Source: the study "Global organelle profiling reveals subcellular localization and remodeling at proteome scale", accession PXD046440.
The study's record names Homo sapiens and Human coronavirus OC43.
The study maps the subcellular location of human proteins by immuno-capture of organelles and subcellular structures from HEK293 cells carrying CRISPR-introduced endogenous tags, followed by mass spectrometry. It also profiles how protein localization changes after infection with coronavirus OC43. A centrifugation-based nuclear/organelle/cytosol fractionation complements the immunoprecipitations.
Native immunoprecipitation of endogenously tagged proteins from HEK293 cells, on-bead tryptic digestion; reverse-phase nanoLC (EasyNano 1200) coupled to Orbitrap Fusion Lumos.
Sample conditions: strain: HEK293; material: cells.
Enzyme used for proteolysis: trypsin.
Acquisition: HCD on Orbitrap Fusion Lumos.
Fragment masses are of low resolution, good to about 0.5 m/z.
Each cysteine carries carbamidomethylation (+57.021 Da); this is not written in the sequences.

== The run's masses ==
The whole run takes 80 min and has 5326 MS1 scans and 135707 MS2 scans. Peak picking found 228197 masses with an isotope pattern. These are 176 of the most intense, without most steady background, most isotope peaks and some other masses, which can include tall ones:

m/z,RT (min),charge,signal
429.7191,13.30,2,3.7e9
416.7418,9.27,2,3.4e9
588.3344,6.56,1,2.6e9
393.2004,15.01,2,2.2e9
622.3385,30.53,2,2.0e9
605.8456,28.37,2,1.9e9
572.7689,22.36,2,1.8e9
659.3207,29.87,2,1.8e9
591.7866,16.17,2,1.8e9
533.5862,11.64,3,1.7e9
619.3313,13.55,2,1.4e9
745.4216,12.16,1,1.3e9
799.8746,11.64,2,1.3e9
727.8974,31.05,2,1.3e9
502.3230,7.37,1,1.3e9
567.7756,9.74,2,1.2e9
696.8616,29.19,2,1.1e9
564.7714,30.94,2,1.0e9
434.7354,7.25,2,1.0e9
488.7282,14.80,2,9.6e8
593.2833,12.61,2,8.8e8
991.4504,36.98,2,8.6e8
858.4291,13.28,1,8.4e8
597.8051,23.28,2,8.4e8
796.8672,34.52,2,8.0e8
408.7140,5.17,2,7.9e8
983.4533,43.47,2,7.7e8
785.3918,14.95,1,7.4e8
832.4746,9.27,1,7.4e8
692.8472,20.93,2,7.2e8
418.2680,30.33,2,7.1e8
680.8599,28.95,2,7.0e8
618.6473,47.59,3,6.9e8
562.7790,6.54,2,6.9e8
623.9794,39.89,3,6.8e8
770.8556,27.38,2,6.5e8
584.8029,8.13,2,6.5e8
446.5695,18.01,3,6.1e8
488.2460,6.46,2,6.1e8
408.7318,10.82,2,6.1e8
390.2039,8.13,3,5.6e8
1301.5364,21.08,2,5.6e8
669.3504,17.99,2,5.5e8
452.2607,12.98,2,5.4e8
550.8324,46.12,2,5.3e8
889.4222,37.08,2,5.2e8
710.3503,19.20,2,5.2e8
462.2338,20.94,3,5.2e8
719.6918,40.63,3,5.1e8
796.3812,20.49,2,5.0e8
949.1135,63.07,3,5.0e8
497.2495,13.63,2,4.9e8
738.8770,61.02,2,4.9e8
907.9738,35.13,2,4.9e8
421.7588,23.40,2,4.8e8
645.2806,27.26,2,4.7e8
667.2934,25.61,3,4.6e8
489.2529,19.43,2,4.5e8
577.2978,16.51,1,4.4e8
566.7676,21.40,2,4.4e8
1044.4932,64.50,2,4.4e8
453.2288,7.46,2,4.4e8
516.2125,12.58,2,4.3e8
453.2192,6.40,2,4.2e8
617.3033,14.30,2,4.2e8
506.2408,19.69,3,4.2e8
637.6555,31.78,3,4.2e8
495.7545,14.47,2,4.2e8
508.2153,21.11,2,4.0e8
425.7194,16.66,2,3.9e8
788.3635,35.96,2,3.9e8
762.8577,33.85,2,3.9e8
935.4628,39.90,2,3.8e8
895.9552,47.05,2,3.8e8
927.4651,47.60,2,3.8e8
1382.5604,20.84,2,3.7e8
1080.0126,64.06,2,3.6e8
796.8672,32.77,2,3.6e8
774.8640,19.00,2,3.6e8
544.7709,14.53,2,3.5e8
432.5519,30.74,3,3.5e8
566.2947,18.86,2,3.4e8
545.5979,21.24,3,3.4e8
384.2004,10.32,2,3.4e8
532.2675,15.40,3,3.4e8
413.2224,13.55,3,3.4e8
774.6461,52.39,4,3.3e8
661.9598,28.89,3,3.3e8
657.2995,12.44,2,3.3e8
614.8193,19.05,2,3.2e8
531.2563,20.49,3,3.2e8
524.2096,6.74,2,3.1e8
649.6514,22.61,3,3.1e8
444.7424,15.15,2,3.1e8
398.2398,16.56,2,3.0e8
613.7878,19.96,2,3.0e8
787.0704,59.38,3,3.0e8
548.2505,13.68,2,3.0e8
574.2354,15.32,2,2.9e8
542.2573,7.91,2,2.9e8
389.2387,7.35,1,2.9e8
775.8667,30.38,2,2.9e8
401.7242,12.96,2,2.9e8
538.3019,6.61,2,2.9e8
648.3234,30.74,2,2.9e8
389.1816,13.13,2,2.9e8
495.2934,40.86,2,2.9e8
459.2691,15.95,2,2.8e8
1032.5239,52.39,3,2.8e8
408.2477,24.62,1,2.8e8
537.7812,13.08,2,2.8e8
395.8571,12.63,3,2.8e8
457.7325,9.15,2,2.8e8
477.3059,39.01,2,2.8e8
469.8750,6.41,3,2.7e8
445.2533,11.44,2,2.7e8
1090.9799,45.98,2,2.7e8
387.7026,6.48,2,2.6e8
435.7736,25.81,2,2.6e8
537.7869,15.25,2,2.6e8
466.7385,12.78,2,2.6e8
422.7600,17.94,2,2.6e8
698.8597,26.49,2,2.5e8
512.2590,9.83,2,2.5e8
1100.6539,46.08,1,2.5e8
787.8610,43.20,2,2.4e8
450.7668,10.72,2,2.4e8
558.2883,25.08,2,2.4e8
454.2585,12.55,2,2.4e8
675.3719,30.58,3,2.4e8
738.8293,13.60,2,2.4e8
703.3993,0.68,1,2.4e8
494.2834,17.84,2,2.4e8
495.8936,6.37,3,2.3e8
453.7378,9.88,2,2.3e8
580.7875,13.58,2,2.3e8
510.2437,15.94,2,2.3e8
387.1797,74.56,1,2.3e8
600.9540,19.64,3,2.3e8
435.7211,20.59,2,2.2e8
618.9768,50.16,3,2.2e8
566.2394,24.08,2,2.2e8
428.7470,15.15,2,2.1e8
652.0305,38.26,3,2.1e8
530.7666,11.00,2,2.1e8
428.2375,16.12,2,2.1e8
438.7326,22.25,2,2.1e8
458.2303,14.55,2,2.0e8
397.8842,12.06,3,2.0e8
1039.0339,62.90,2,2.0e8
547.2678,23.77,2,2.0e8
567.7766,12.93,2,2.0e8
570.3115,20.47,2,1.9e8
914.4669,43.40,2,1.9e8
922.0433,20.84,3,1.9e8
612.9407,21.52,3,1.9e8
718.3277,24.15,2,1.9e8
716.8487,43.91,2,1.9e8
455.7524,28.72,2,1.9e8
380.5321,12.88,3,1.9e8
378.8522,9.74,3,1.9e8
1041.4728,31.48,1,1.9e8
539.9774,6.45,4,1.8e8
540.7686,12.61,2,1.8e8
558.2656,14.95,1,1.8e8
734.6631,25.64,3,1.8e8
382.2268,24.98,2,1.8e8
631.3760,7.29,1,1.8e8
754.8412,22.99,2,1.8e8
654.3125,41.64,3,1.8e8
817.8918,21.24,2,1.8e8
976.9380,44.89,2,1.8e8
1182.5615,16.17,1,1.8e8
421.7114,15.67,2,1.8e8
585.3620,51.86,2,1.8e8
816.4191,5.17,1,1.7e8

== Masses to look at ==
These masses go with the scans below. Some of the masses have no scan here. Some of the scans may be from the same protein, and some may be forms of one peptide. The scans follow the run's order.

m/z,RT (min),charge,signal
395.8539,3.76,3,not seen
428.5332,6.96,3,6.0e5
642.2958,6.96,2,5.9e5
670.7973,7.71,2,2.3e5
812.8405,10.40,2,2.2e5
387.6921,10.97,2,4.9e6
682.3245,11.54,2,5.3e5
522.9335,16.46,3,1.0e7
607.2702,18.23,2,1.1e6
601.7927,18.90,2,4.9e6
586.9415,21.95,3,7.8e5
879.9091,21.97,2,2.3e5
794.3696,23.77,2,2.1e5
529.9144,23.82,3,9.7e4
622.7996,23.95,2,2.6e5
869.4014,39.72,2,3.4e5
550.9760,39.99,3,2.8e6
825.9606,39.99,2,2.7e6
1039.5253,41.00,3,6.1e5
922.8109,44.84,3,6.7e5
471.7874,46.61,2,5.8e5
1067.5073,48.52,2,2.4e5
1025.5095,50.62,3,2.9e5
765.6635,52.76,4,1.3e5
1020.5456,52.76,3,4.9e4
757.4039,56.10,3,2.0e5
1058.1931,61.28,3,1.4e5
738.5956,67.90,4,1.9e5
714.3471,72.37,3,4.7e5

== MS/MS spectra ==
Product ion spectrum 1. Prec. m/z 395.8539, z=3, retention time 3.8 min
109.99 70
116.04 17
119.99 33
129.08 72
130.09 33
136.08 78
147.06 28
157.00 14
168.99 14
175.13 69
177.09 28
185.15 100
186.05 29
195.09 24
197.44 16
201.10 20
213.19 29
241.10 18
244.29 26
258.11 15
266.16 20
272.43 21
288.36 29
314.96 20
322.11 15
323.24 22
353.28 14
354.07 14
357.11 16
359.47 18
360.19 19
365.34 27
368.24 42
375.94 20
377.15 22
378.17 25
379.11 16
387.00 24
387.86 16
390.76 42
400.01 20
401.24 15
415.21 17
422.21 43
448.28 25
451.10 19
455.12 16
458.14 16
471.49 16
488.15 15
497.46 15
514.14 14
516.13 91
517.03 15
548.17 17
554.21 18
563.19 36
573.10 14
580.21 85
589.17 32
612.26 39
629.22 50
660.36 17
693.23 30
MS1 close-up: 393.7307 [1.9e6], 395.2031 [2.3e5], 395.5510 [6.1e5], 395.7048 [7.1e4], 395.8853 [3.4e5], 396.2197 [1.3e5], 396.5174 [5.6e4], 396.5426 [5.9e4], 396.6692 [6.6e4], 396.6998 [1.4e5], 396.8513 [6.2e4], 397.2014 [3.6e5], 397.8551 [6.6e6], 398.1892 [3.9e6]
Annotated peaks: 147.06 [y1], 201.10 [b2], 488.15 [b5], 129.08 [y1-18], 390.76 [b7-18^2], 136.08 [imm(Y)]
Sequence: AEAESM[Oxidation]YQIK (confidence 85%)
Source protein: Keratin, type II cytoskeletal 8 (KRT8, P05787) (or a close relative)

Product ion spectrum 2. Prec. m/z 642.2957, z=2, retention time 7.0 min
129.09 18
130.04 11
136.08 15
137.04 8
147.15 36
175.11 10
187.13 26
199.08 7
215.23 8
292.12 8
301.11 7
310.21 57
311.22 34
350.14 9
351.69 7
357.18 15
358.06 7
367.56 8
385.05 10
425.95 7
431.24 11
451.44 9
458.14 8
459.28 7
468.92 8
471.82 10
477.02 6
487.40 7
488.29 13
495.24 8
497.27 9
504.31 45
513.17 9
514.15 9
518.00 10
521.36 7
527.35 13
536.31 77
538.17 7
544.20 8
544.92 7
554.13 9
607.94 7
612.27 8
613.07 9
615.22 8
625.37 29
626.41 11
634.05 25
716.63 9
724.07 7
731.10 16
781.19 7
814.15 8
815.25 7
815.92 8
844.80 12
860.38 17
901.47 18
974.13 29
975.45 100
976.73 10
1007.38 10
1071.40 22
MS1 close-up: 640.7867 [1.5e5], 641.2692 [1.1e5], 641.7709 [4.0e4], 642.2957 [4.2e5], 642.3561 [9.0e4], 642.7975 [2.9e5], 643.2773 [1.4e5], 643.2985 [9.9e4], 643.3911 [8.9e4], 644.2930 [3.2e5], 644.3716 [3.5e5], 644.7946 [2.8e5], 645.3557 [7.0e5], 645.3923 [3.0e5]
Annotated peaks: 147.15 [y1], 310.21 [y2], 554.13 [y4], 544.20 [b5], 129.09 [y1-18], 292.12 [y2-18], 536.31 [y4-18], 527.35 [b5-17], 136.08 [imm(Y)]
Sequence: SREGNSVEDYK (confidence 90%)
Source protein: SLIT and NTRK-like protein 5 (SLITRK5, O94991)

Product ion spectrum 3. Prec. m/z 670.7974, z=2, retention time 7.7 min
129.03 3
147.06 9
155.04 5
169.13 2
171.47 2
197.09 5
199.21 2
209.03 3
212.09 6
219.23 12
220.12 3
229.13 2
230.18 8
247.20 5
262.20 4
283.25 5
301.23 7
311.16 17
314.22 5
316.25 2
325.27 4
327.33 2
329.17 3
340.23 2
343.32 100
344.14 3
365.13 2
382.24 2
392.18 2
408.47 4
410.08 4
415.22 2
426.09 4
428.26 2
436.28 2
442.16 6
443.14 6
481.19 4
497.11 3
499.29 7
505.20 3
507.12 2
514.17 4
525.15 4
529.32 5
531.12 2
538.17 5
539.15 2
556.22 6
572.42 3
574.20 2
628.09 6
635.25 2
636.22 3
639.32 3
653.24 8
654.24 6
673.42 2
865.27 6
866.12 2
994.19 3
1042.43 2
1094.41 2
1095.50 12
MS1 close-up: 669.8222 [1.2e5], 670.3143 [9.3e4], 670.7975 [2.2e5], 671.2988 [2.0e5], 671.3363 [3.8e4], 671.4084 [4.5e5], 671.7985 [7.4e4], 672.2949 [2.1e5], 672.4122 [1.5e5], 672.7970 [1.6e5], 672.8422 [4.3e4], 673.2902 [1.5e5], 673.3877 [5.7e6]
Annotated peaks: 147.06 [y1], 505.20 [y4], 1094.41 [y9], 247.20 [b2], 129.03 [y1-18], 229.13 [b2-18], 219.23 [a2]
Sequence: M[Oxidation]VTETEETQEK (confidence 90%)
Source protein: Splicing regulator SDE2 (SDE2, Q6IQ49)

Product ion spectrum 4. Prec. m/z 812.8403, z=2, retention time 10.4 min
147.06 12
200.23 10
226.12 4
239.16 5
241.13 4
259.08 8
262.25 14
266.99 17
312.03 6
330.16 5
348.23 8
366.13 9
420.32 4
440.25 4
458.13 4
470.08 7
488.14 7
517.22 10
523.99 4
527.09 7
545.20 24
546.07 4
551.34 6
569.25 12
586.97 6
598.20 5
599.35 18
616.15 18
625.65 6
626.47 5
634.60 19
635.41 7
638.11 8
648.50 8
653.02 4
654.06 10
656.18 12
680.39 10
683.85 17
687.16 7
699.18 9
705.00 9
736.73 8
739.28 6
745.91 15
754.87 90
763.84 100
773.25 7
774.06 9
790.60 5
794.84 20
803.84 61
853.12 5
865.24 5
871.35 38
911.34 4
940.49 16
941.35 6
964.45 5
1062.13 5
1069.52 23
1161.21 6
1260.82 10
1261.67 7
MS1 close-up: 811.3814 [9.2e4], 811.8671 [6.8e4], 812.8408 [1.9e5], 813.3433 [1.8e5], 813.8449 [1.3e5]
Annotated peaks: 147.06 [y1], 262.25 [y2], 488.14 [y4], 545.20 [y5], 616.15 [y6], 687.16 [y7], 774.06 [y8], 871.35 [y9], 648.50 [y12^2], 683.85 [y13^2], 259.08 [b2], 330.16 [b3], 458.13 [b4], 527.09 [y5-18], 598.20 [y6-18], 940.49 [y10-98], 1069.52 [y11-98], 699.18 [y14-98^2], 241.13 [b2-18], 312.03 [b3-18], 440.25 [b4-18], 656.18 [b6-98], 911.34 [b9-98], 569.25 [b5-18 or b11^2], 599.35 [y12-98^2 or y6-17], 763.84 [parent-98^2], 803.84 [parent-18^2], 546.07 [y5 13C], 941.35 [y10-98 13C]
Sequence: EEAKES[Phospho]PSAAGPEDK (confidence 98%)
Source protein: MAP7 domain-containing protein 1 (MAP7D1, Q3KQU3)

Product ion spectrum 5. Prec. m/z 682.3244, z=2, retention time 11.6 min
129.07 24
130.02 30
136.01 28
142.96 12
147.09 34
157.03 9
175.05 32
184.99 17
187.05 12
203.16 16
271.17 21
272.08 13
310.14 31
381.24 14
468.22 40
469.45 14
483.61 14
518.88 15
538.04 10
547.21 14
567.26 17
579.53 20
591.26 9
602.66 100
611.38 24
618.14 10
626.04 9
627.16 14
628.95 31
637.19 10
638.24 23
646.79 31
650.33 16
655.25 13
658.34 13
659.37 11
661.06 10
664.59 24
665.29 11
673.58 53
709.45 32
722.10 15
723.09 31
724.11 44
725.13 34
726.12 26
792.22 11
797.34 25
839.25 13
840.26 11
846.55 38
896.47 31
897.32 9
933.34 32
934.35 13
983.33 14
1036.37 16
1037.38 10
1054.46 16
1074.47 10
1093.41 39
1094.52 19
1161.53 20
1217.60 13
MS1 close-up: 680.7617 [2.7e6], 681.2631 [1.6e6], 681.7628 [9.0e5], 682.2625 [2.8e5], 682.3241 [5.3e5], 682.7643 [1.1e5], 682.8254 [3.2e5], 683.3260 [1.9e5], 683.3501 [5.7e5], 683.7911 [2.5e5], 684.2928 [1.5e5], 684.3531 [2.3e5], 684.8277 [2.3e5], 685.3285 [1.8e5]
Annotated peaks: 147.09 [y1], 310.14 [y2], 381.24 [y3], 468.22 [y4], 567.26 [y5], 709.45 [y7], 846.55 [y8], 933.34 [y9], 1093.41 [y10], 547.21 [y10^2], 611.38 [y11^2], 646.79 [y12^2], 142.96 [b2], 271.17 [b3], 655.25 [b6], 797.34 [b8], 896.47 [b9], 983.33 [b10], 1054.46 [b11], 1217.60 [b12], 129.07 [y1-18], 130.02 [y1-17], 637.19 [b6-18], 1036.37 [b11-18], 638.24 [y6 or b6-17], 673.58 [parent-18^2], 136.01 [imm(Y)], 897.32 [b9 13C], 934.35 [y9 13C], 1094.52 [y10 13C]
Sequence: AAQCSHAAVSAYK (confidence 99%)
Source protein: Peptidyl-tRNA hydrolase 2, mitochondrial (PTRH2, Q9Y3E5)

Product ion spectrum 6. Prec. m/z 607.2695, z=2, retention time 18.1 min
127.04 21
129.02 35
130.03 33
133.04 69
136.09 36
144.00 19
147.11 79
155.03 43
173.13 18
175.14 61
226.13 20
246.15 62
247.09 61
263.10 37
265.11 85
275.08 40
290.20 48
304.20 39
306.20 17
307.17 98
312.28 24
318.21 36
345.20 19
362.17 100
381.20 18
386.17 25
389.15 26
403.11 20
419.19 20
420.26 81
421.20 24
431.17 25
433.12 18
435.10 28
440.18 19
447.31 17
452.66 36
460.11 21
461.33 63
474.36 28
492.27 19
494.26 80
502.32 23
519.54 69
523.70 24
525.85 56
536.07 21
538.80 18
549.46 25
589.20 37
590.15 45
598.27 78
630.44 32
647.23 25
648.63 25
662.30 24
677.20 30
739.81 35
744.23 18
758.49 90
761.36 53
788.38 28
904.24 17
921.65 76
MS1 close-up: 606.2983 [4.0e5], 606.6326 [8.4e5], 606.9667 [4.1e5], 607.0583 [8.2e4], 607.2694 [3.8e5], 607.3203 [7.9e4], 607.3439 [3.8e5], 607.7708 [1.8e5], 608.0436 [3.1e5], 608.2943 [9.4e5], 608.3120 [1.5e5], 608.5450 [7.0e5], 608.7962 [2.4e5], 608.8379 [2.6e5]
Annotated peaks: 147.11 [y1], 307.17 [y2], 420.26 [y3], 761.36 [y6], 381.20 [y6^2], 921.65 [y7], 461.33 [y7^2], 502.32 [y4-17], 275.08 [b2-18], 435.10 [b3-18], 265.11 [a2], 598.27 [parent-18^2], 136.09 [imm(Y)], 421.20 [y3 13C]
Sequence: EYCNQVLCK (confidence 99%)
Source protein: Selenocysteine insertion sequence-binding protein 2-like (SECISBP2L, Q93073)

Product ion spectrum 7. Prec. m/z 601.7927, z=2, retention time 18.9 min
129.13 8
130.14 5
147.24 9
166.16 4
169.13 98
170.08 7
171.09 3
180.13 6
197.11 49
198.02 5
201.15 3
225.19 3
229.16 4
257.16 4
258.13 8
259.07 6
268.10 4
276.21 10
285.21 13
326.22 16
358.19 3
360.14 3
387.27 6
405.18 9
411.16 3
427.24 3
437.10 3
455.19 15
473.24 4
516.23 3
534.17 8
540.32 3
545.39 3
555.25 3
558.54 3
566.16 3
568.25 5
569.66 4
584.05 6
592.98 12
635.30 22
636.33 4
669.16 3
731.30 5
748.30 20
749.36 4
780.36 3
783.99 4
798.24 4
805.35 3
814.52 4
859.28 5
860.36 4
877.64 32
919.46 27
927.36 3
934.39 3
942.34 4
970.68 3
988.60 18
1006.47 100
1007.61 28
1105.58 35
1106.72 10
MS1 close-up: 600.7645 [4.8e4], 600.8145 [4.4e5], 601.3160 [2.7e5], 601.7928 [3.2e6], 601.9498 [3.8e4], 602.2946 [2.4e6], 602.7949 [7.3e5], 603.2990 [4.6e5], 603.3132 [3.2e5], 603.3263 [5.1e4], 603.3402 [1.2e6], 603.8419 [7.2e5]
Annotated peaks: 147.24 [y1], 276.21 [y2], 405.18 [y3], 534.17 [y4], 635.30 [y5], 748.30 [y6], 877.64 [y7], 1006.47 [y8], 1105.58 [y9], 197.11 [b2], 326.22 [b3], 455.19 [b4], 568.25 [b5], 927.36 [b8], 129.13 [y1-18], 258.13 [y2-18], 387.27 [y3-18], 516.23 [y4-18], 731.30 [y6-17], 780.36 [b7-18], 169.13 [a2], 427.24 [a4], 540.32 [a5], 592.98 [parent-18^2], 636.33 [y5 13C], 749.36 [y6 13C], 1007.61 [y8 13C], 1106.72 [y9 13C]
Sequence: PVEELTEEEK (confidence 99%)
Source protein: Small ribosomal subunit protein uS7m (MRPS7, Q9Y2R9)

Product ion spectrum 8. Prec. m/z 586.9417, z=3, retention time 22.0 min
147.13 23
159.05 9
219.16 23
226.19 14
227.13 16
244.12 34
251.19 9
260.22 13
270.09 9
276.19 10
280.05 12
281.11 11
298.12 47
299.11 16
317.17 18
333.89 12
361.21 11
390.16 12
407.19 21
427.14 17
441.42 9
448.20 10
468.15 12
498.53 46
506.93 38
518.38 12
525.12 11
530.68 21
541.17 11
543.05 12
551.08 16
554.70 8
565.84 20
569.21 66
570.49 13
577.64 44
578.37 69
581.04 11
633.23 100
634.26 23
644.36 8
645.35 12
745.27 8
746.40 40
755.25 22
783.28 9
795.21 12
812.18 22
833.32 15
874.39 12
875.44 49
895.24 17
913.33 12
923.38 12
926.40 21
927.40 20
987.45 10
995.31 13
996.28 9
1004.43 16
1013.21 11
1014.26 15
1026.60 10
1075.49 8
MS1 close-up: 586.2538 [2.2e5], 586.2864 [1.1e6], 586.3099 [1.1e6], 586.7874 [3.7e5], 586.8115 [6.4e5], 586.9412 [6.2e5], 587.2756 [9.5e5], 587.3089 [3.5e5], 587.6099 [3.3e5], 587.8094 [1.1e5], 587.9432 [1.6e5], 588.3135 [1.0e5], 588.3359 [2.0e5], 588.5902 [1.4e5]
Annotated peaks: 147.13 [y1], 244.12 [y2], 407.19 [y3], 633.23 [y5], 317.17 [y5^2], 746.40 [y6], 833.32 [y7], 1004.43 [y9], 1075.49 [y10], 298.12 [b2], 755.25 [b7], 926.40 [b9], 506.93 [b10^2], 227.13 [y2-17], 390.16 [y3-17], 987.45 [y9-17], 280.05 [b2-18], 468.15 [b4-18], 569.21 [b5-18], 554.70 [b11-18^2], 270.09 [a2], 581.04 [parent-18^3], 634.26 [y5 13C]
Sequence: HCSTTPAGNSLPEYPK (confidence 99%)
Source protein: SLIT and NTRK-like protein 5 (SLITRK5, O94991)

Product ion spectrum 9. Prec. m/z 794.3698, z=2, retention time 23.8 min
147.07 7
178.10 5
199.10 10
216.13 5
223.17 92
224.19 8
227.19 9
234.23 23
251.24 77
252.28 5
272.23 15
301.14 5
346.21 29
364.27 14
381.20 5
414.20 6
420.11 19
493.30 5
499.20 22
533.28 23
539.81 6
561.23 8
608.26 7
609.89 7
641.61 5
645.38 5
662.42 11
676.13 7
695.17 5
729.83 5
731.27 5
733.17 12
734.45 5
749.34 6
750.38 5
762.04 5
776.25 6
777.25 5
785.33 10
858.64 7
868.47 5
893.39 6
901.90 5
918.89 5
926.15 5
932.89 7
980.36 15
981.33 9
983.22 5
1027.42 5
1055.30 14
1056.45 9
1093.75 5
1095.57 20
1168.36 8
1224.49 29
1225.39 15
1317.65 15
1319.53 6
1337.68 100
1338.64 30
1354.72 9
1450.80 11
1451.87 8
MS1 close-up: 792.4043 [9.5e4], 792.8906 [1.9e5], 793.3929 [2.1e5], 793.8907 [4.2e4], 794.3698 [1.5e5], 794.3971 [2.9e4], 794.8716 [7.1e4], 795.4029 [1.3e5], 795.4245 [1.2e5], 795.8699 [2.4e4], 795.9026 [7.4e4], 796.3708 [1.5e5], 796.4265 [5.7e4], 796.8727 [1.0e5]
Annotated peaks: 147.07 [y1], 234.23 [y2], 420.11 [y4], 533.28 [y5], 662.42 [y6], 733.17 [y7], 893.39 [y8], 980.36 [y9], 1095.57 [y10], 1224.49 [y11], 1337.68 [y12], 1450.80 [y13], 251.24 [b2], 364.27 [b3], 493.30 [b4], 608.26 [b5], 695.17 [b6], 1055.30 [b9], 1168.36 [b10], 1354.72 [b12], 216.13 [y2-18], 645.38 [y6-17], 1319.53 [y12-18], 223.17 [a2], 1027.42 [a9], 346.21 [b3-18 or y3-17], 785.33 [parent-18^2], 981.33 [y9 13C], 1056.45 [b9 13C], 1225.39 [y11 13C], 1338.64 [y12 13C], 1451.87 [y13 13C]
Sequence: HILEDSCAELGESK (confidence 99%)
Source protein: Splicing regulator SDE2 (SDE2, Q6IQ49)

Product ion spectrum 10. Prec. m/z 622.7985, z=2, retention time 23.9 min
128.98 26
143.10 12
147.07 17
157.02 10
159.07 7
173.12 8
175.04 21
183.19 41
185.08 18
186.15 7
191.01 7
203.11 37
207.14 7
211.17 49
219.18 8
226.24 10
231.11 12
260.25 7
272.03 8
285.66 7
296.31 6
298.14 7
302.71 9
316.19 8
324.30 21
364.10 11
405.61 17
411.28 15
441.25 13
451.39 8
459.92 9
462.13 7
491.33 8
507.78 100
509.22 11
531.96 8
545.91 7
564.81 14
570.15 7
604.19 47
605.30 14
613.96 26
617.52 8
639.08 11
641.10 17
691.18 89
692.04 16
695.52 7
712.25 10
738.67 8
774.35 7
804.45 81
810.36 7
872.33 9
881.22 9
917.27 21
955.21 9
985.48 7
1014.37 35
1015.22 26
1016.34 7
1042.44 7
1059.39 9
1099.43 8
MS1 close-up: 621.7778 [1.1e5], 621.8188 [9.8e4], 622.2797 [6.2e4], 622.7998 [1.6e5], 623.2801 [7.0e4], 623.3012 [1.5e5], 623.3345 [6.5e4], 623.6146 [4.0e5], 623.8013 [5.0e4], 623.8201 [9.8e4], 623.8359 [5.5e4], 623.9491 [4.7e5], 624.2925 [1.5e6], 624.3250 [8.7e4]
Annotated peaks: 175.04 [y1], 604.19 [y5], 302.71 [y5^2], 691.18 [y6], 804.45 [y7], 917.27 [y8], 1014.37 [y9], 507.78 [y9^2], 231.11 [b2], 441.25 [b4], 641.10 [b6], 955.21 [b9], 157.02 [y1-18], 272.03 [y2-18], 203.11 [a2], 1042.44 [a10], 613.96 [parent-18^2], 605.30 [y5 13C], 692.04 [y6 13C], 1015.22 [y9 13C]
Sequence: TEPLISPGCDR (confidence 99%)
Source protein: Consortin (CNST, Q6PJW8)

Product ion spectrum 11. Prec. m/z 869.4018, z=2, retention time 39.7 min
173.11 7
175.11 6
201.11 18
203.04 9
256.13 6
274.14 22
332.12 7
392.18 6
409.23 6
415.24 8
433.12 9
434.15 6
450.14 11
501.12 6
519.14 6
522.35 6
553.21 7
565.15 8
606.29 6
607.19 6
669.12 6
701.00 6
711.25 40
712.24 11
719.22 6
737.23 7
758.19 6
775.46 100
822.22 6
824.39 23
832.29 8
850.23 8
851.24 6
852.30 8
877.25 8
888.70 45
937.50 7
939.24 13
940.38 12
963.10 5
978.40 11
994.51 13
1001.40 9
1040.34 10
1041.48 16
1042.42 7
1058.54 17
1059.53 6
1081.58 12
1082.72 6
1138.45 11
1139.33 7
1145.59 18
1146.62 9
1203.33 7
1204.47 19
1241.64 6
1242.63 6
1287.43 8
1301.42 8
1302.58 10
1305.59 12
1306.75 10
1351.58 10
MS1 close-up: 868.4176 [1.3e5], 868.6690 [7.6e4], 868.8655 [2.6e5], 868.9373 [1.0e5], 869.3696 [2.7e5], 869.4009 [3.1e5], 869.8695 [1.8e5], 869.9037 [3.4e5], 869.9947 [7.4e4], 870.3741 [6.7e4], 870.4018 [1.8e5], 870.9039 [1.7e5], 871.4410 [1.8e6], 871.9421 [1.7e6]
Annotated peaks: 175.11 [y1], 450.14 [y3], 775.46 [y6], 1001.40 [y8], 1058.54 [y9], 1145.59 [y10], 1305.59 [y11], 201.11 [b2], 332.12 [b3], 433.12 [b4], 737.23 [b7], 850.23 [b8], 1041.48 [y9-17], 415.24 [b4-18], 719.22 [b7-18], 832.29 [b8-18], 173.11 [a2], 851.24 [b8 13C], 1059.53 [y9 13C], 1146.62 [y10 13C], 1306.75 [y11 13C]
Sequence: AEMTCSGILPIDQM[Oxidation]R (confidence 99%)
Source protein: Large subunit GTPase 1 homolog (LSG1, Q9H089)

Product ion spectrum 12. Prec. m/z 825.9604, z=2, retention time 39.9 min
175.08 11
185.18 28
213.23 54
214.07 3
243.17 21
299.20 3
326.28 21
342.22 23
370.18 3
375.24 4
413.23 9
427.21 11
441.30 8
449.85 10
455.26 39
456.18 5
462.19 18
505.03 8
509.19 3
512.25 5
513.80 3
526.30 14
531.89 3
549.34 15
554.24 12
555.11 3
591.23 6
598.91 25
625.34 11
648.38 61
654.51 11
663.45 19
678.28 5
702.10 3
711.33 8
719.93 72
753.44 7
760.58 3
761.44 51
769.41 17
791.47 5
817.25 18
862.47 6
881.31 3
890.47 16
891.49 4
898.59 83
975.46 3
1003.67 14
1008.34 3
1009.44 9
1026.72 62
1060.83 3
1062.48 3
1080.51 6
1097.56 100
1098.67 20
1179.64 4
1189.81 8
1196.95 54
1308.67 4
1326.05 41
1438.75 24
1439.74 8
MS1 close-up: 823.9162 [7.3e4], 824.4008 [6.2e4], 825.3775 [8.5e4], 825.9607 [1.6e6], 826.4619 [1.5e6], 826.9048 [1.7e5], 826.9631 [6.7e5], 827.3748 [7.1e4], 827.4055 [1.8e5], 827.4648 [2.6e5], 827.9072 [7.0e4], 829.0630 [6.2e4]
Annotated peaks: 175.08 [y1], 375.24 [y3], 462.19 [y4], 591.23 [y5], 648.38 [y6], 761.44 [y7], 898.59 [y8], 449.85 [y8^2], 1026.72 [y9], 513.80 [y9^2], 1097.56 [y10], 549.34 [y10^2], 1196.95 [y11], 598.91 [y11^2], 1326.05 [y12], 663.45 [y12^2], 1438.75 [y13], 719.93 [y13^2], 769.41 [y14^2], 213.23 [b2], 326.28 [b3], 455.26 [b4], 554.24 [b5], 625.34 [b6], 753.44 [b7], 890.47 [b8], 1003.67 [b9], 1060.83 [b10], 1189.81 [b11], 1009.44 [y9-17], 1080.51 [y10-17], 1179.64 [y11-17], 1308.67 [y12-17], 654.51 [y12-18^2], 760.58 [y14-18^2], 185.18 [a2], 427.21 [a4], 526.30 [a5], 862.47 [a8], 817.25 [parent-18^2], 456.18 [b4 13C], 555.11 [b5 13C], 891.49 [b8 13C], 1098.67 [y10 13C], 1439.74 [y13 13C]
Sequence: LVLEVAQHLGESTVR (confidence 99%)
Source protein: ATP synthase F(1) complex subunit beta, mitochondrial (ATP5F1B, P06576)

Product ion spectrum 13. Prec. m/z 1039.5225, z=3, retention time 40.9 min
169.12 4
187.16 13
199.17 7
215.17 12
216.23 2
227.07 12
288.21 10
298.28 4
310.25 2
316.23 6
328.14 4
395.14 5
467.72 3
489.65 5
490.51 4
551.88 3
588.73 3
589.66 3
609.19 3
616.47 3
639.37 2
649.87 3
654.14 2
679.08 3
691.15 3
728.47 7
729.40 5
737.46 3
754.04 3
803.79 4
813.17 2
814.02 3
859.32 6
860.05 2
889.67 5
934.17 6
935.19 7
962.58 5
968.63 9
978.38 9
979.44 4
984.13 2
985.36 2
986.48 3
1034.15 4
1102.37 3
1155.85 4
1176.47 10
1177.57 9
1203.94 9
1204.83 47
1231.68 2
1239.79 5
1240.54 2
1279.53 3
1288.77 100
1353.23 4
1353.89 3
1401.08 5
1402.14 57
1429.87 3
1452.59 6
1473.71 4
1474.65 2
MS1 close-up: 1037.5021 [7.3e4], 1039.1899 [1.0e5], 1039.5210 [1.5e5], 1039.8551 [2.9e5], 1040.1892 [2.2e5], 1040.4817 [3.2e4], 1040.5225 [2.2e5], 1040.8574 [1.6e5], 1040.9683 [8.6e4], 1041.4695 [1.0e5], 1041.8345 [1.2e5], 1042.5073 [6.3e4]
Annotated peaks: 288.21 [y2], 978.38 [y8], 1176.47 [y10], 588.73 [y10^2], 1473.71 [y13], 737.46 [y13^2], 1203.94 [y23^2], 1239.79 [y24^2], 968.63 [y28^3], 215.17 [b2], 316.23 [b3], 639.37 [b6], 298.28 [b3-18], 187.16 [a2], 979.44 [y8 13C], 1177.57 [y10 13C], 1474.65 [y13 13C]
Sequence: TLTPEPAPSLSRPGPAAPVTPTPGCCTDLR (confidence 90%)
Source protein: Ras association domain-containing protein 7 (RASSF7, Q02833)

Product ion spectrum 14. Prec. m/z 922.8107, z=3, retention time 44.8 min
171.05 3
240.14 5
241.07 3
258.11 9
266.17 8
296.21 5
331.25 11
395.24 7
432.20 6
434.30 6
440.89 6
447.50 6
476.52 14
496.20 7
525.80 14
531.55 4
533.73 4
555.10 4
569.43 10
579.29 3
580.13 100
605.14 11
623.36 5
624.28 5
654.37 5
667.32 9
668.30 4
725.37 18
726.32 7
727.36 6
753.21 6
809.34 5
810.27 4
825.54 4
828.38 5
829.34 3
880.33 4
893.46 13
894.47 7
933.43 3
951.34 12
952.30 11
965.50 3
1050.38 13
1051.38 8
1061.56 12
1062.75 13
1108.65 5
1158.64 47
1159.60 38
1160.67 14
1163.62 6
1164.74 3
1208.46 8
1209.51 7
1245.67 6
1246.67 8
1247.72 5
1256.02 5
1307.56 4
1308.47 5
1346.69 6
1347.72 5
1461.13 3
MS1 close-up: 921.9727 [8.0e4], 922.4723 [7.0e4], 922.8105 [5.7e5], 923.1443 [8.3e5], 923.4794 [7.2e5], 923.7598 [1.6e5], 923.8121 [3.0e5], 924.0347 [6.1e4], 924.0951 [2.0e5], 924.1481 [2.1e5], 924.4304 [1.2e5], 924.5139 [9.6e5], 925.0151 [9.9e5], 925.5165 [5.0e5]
Annotated peaks: 331.25 [y3], 432.20 [y4], 266.17 [y5^2], 725.37 [y7], 893.46 [y9], 1061.56 [y11], 1158.64 [y12], 580.13 [y12^2], 1245.67 [y13], 623.36 [y13^2], 1346.69 [y14], 258.11 [b2], 753.21 [b7], 951.34 [b9], 476.52 [b9^2], 569.43 [b11^2], 1208.46 [b12], 1307.56 [b13], 240.14 [b2-18], 933.43 [b9-18], 624.28 [a6], 726.32 [y7 13C], 894.47 [y9 13C], 1159.60 [y12 13C], 1209.51 [b12 13C], 1347.72 [y14 13C]
Sequence: EQPPAETPTDAAVLTSPPAPAPPVTPSK (confidence 99%)
Source protein: MAP7 domain-containing protein 1 (MAP7D1, Q3KQU3)

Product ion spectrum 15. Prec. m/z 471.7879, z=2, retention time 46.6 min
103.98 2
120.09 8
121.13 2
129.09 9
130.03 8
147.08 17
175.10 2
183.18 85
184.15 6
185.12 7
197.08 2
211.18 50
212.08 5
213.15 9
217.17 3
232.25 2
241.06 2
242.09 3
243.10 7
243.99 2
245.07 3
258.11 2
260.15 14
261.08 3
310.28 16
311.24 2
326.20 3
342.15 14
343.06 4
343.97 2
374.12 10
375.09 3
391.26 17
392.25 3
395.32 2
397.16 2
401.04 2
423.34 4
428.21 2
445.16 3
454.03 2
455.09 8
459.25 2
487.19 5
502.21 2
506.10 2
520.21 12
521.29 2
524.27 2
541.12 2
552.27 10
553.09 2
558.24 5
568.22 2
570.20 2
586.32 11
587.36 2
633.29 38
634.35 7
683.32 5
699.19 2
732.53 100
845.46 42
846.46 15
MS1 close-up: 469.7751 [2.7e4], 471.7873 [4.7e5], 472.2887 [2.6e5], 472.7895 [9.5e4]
Annotated peaks: 147.08 [y1], 260.15 [y2], 391.26 [y3], 520.21 [y4], 633.29 [y5], 732.53 [y6], 845.46 [y7], 211.18 [b2], 310.28 [b3], 552.27 [b5], 683.32 [b6], 129.09 [y1-18], 242.09 [y2-18], 243.10 [y2-17], 374.12 [y3-17], 502.21 [y4-18], 183.18 [a2], 524.27 [a5], 103.98 [imm(M)], 375.09 [y3-17 13C], 392.25 [y3 13C], 521.29 [y4 13C], 553.09 [b5 13C], 634.35 [y5 13C], 846.46 [y7 13C]
Sequence: PLVLEMLK (confidence 99%)
Source protein: Probable N-acetyltransferase 14 (NAT14, Q8WUY8)

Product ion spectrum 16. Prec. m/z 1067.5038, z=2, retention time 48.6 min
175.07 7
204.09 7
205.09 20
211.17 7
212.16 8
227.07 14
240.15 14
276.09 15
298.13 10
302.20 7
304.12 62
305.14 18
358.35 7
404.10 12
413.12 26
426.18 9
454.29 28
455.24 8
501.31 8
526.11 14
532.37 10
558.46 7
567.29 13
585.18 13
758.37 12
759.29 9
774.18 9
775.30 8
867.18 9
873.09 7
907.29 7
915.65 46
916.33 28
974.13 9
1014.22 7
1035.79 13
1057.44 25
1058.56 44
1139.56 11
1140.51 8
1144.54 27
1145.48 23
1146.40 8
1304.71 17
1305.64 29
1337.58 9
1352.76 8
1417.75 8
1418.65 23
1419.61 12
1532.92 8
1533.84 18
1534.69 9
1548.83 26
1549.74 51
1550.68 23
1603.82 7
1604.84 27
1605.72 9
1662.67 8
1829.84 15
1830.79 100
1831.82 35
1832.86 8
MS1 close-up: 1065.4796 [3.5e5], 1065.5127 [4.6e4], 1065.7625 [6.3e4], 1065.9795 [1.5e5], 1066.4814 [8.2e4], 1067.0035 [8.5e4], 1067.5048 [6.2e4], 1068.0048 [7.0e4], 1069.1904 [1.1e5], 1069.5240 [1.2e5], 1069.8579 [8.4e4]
Annotated peaks: 175.07 [y1], 404.10 [y4], 532.37 [y5], 758.37 [y7], 1057.44 [y10], 1144.54 [y11], 1304.71 [y12], 1417.75 [y13], 1603.82 [y15], 867.18 [y16^2], 1829.84 [y17], 915.65 [y17^2], 205.09 [b2], 304.12 [b3], 276.09 [a3], 1145.48 [y11 13C]
Sequence: M[Oxidation]GVPEADLCSPSDLLQGTAR isolated at M+1 (confidence 99%)
Source protein: Leucine-rich repeat and calponin homology domain-containing protein 4 (LRCH4, O75427)

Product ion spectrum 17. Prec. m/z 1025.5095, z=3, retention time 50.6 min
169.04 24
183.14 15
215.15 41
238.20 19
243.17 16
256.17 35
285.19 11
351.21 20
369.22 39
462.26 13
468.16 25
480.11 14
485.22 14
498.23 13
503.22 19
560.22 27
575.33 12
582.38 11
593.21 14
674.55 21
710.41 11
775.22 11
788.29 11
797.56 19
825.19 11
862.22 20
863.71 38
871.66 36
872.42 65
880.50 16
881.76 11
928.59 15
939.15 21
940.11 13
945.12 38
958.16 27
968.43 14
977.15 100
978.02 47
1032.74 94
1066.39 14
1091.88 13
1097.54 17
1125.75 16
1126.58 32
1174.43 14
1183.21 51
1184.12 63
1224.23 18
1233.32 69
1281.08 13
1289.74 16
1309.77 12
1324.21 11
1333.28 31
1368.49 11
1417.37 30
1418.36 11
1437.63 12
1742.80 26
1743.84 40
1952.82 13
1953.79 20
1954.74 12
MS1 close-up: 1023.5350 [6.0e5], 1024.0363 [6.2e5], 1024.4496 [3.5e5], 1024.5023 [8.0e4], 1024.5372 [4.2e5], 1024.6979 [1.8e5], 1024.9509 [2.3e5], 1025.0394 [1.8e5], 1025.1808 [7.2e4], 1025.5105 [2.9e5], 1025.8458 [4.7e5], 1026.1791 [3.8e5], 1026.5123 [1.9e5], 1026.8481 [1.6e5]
Annotated peaks: 503.22 [y5], 560.22 [y6], 674.55 [y7], 775.22 [y8], 862.22 [y9], 1066.39 [y11], 1309.77 [y13], 1437.63 [y14], 788.29 [y15^2], 1742.80 [y17], 871.66 [y17^2], 928.59 [y18^2], 1952.82 [y19], 977.15 [y19^2], 1097.54 [y21^2], 1183.21 [y23^2], 1368.49 [y27^2], 945.12 [y28^3], 243.17 [b2], 498.23 [b5], 710.41 [b7], 485.22 [y5-18], 593.21 [b6-18], 215.15 [a2], 939.15 [b18-18^2 or y28-18^3]
Sequence: ELPASLVNGLQPLPAHQENGFSTNGPSGDK (confidence 99%)
Source protein: MAP7 domain-containing protein 1 (MAP7D1, Q3KQU3)

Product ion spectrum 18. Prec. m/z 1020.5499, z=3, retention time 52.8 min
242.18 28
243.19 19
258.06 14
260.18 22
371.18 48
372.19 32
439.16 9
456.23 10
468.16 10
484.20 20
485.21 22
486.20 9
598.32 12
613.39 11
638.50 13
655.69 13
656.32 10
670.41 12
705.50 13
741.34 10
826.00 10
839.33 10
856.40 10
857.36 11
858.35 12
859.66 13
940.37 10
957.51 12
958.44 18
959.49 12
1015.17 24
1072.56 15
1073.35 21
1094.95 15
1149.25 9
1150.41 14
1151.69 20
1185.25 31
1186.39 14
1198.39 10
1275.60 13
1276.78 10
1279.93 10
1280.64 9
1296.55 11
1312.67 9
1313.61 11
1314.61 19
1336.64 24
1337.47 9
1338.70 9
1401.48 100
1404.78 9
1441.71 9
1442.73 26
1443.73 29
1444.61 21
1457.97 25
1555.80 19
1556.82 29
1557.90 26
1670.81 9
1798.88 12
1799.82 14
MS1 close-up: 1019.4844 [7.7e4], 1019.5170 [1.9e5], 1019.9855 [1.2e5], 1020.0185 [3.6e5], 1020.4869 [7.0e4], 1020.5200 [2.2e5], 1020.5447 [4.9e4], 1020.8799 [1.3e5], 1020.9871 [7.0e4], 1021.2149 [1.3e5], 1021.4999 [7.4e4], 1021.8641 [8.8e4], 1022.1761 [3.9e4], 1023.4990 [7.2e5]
Annotated peaks: 260.18 [y2], 1275.60 [y10], 638.50 [y10^2], 1404.78 [y11], 826.00 [y13^2], 1094.95 [y19^2], 958.44 [b8], 705.50 [b13^2], 1556.82 [b14], 1198.39 [b21^2], 1279.93 [b22^2], 1336.64 [b23^2], 484.20 [y4-18], 485.21 [y4-17], 371.18 [a3], 242.18 [a2 or y2-18], 486.20 [y4-17 13C], 959.49 [b8 13C], 1276.78 [y10 13C], 1557.90 [b14 13C]
Sequence: LREPVLYSPPSAVFVEPNRNEYLELK (confidence 90%)
Source protein: SLIT and NTRK-like protein 5 (SLITRK5, O94991)

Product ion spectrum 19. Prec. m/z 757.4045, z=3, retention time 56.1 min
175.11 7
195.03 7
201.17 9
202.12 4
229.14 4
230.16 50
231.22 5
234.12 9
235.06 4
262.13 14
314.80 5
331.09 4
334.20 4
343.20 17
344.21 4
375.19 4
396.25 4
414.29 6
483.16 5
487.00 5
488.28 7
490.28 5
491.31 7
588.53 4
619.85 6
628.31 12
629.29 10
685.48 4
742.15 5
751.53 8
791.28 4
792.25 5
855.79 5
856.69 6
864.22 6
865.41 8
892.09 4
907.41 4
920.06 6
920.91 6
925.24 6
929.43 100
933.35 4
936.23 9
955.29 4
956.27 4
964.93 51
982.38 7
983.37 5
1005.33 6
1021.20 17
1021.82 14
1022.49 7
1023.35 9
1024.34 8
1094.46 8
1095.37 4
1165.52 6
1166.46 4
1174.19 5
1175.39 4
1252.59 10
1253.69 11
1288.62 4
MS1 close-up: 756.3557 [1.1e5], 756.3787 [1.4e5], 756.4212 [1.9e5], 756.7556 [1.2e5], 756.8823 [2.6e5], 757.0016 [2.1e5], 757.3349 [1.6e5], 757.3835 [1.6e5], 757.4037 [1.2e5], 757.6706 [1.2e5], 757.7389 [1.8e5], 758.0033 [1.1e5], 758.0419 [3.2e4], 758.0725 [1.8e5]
Annotated peaks: nothing assigned
Sequence: unidentified

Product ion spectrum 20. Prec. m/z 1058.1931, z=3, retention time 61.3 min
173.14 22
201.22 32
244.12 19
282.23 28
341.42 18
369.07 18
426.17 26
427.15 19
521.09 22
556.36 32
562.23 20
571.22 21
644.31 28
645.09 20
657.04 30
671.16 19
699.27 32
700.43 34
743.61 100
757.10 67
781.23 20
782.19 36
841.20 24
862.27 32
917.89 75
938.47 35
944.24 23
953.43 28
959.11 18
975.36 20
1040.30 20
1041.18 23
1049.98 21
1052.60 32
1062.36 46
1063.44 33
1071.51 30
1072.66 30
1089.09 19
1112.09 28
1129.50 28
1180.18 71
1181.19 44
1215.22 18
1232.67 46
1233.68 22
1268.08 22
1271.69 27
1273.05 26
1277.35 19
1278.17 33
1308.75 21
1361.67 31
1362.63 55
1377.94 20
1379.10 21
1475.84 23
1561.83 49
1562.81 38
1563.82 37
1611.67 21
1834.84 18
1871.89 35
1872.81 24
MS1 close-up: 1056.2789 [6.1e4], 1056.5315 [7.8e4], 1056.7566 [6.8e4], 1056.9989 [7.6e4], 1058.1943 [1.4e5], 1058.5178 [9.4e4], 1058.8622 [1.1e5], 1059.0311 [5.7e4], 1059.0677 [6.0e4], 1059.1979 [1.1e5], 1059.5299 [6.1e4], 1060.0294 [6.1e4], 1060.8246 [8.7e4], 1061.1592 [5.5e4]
Annotated peaks: 562.23 [y4], 699.27 [y5], 862.27 [y6], 975.36 [y7], 1062.36 [y8], 1232.67 [y10], 1361.67 [y11], 1561.83 [y13], 781.23 [y13^2], 644.31 [b5], 743.61 [b6], 1040.30 [b9], 521.09 [b9^2], 556.36 [b10^2], 1271.69 [b11], 700.43 [b12^2], 757.10 [b13^2], 1611.67 [b14], 841.20 [b15-18^2], 1052.60 [parent-18^3], 1063.44 [y8 13C], 1233.68 [y10 13C], 1562.81 [y13 13C]
Sequence: NRFPEVPEAACQLVSLEGLSLYHNCLR (confidence 99%)
Source protein: Leucine-rich repeat and calponin homology domain-containing protein 4 (LRCH4, O75427)

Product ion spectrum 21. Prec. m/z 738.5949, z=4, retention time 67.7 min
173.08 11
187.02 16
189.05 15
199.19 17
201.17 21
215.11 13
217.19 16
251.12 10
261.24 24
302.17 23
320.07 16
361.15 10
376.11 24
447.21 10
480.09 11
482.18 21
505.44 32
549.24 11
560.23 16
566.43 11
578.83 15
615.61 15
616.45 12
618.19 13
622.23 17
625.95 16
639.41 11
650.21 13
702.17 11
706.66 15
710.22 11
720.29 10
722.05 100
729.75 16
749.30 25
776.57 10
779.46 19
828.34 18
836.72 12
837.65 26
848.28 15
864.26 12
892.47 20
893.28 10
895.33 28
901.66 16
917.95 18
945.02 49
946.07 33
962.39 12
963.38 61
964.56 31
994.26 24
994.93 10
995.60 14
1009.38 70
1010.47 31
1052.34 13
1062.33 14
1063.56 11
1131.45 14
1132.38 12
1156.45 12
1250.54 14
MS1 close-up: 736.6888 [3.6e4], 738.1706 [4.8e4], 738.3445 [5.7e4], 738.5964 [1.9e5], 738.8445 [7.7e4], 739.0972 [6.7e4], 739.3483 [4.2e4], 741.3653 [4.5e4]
Annotated peaks: 261.24 [y2], 963.38 [y8], 201.17 [b2], 639.41 [b6], 722.05 [b13^2], 482.18 [b13^3], 837.65 [b15^2], 994.93 [b18^2], 1052.34 [b19^2], 964.56 [y8 13C]
Sequence: LSNRPAFMPSEGRMVSDINNAWGCLE (confidence 85%)
Source protein: Alpha-actinin-1 (ACTN1, P12814)

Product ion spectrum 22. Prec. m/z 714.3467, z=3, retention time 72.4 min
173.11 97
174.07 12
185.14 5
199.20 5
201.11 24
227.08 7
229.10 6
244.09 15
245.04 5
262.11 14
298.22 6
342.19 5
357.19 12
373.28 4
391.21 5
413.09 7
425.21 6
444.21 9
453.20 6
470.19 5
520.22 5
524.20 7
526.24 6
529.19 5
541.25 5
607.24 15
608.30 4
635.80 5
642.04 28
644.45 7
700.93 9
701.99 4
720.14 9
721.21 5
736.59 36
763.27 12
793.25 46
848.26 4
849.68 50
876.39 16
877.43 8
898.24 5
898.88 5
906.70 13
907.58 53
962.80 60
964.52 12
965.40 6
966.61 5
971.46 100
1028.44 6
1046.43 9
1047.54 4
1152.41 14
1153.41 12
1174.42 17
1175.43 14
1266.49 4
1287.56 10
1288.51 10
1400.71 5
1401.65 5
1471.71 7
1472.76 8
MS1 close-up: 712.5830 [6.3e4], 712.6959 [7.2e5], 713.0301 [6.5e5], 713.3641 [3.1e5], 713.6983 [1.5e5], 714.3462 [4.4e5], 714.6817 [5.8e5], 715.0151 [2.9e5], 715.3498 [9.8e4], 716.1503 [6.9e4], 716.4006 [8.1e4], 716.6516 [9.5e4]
Annotated peaks: nothing assigned
Sequence: unassigned

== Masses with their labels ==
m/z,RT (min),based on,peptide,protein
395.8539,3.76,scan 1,AEAESM[Oxidation]YQIK,KRT8 (or a close relative)
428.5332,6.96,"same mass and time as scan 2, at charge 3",SREGNSVEDYK,SLITRK5
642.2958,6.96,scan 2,SREGNSVEDYK,SLITRK5
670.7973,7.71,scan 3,M[Oxidation]VTETEETQEK,SDE2
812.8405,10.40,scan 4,EEAKES[Phospho]PSAAGPEDK,MAP7D1
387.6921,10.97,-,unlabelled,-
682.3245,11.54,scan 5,AAQCSHAAVSAYK,PTRH2
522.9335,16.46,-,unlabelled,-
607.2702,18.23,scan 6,EYCNQVLCK,SECISBP2L
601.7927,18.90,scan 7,PVEELTEEEK,MRPS7
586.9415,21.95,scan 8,HCSTTPAGNSLPEYPK,SLITRK5
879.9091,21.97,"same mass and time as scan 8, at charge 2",HCSTTPAGNSLPEYPK,SLITRK5
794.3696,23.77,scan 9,HILEDSCAELGESK,SDE2
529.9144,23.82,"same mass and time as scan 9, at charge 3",HILEDSCAELGESK,SDE2
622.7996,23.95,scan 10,TEPLISPGCDR,CNST
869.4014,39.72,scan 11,AEMTCSGILPIDQM[Oxidation]R,LSG1
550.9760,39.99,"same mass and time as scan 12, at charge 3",LVLEVAQHLGESTVR,ATP5F1B
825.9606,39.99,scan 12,LVLEVAQHLGESTVR,ATP5F1B
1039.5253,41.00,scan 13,TLTPEPAPSLSRPGPAAPVTPTPGCCTDLR,RASSF7
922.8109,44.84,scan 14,EQPPAETPTDAAVLTSPPAPAPPVTPSK,MAP7D1
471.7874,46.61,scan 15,PLVLEMLK,NAT14
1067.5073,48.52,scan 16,M[Oxidation]GVPEADLCSPSDLLQGTAR isolated at M+1,LRCH4
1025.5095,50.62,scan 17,ELPASLVNGLQPLPAHQENGFSTNGPSGDK,MAP7D1
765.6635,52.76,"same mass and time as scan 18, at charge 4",LREPVLYSPPSAVFVEPNRNEYLELK,SLITRK5
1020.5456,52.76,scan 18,LREPVLYSPPSAVFVEPNRNEYLELK,SLITRK5
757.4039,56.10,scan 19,unlabelled,-
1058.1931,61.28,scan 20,NRFPEVPEAACQLVSLEGLSLYHNCLR,LRCH4
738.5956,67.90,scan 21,LSNRPAFMPSEGRMVSDINNAWGCLE,ACTN1
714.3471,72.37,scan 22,unlabelled,-

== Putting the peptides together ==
- Scans 2, 8 and 18: 3 peptides of SLIT and NTRK-like protein 5 (SLITRK5, O94991). These scans cover residues 767-777, 864-879 and 911-936 of its 958 residues.
- Scans 3 and 9: 2 peptides of Splicing regulator SDE2 (SDE2, Q6IQ49). These scans cover residues 292-305 and 312-322 of its 451 residues.
- Scans 4, 14 and 17: 3 peptides of MAP7 domain-containing protein 1 (MAP7D1, Q3KQU3). These scans cover residues 512-526, 561-588 and 779-808 of its 841 residues.
- Scans 16 and 20: 2 peptides of Leucine-rich repeat and calponin homology domain-containing protein 4 (LRCH4, O75427). These scans cover residues 78-104 and 614-633 of its 683 residues.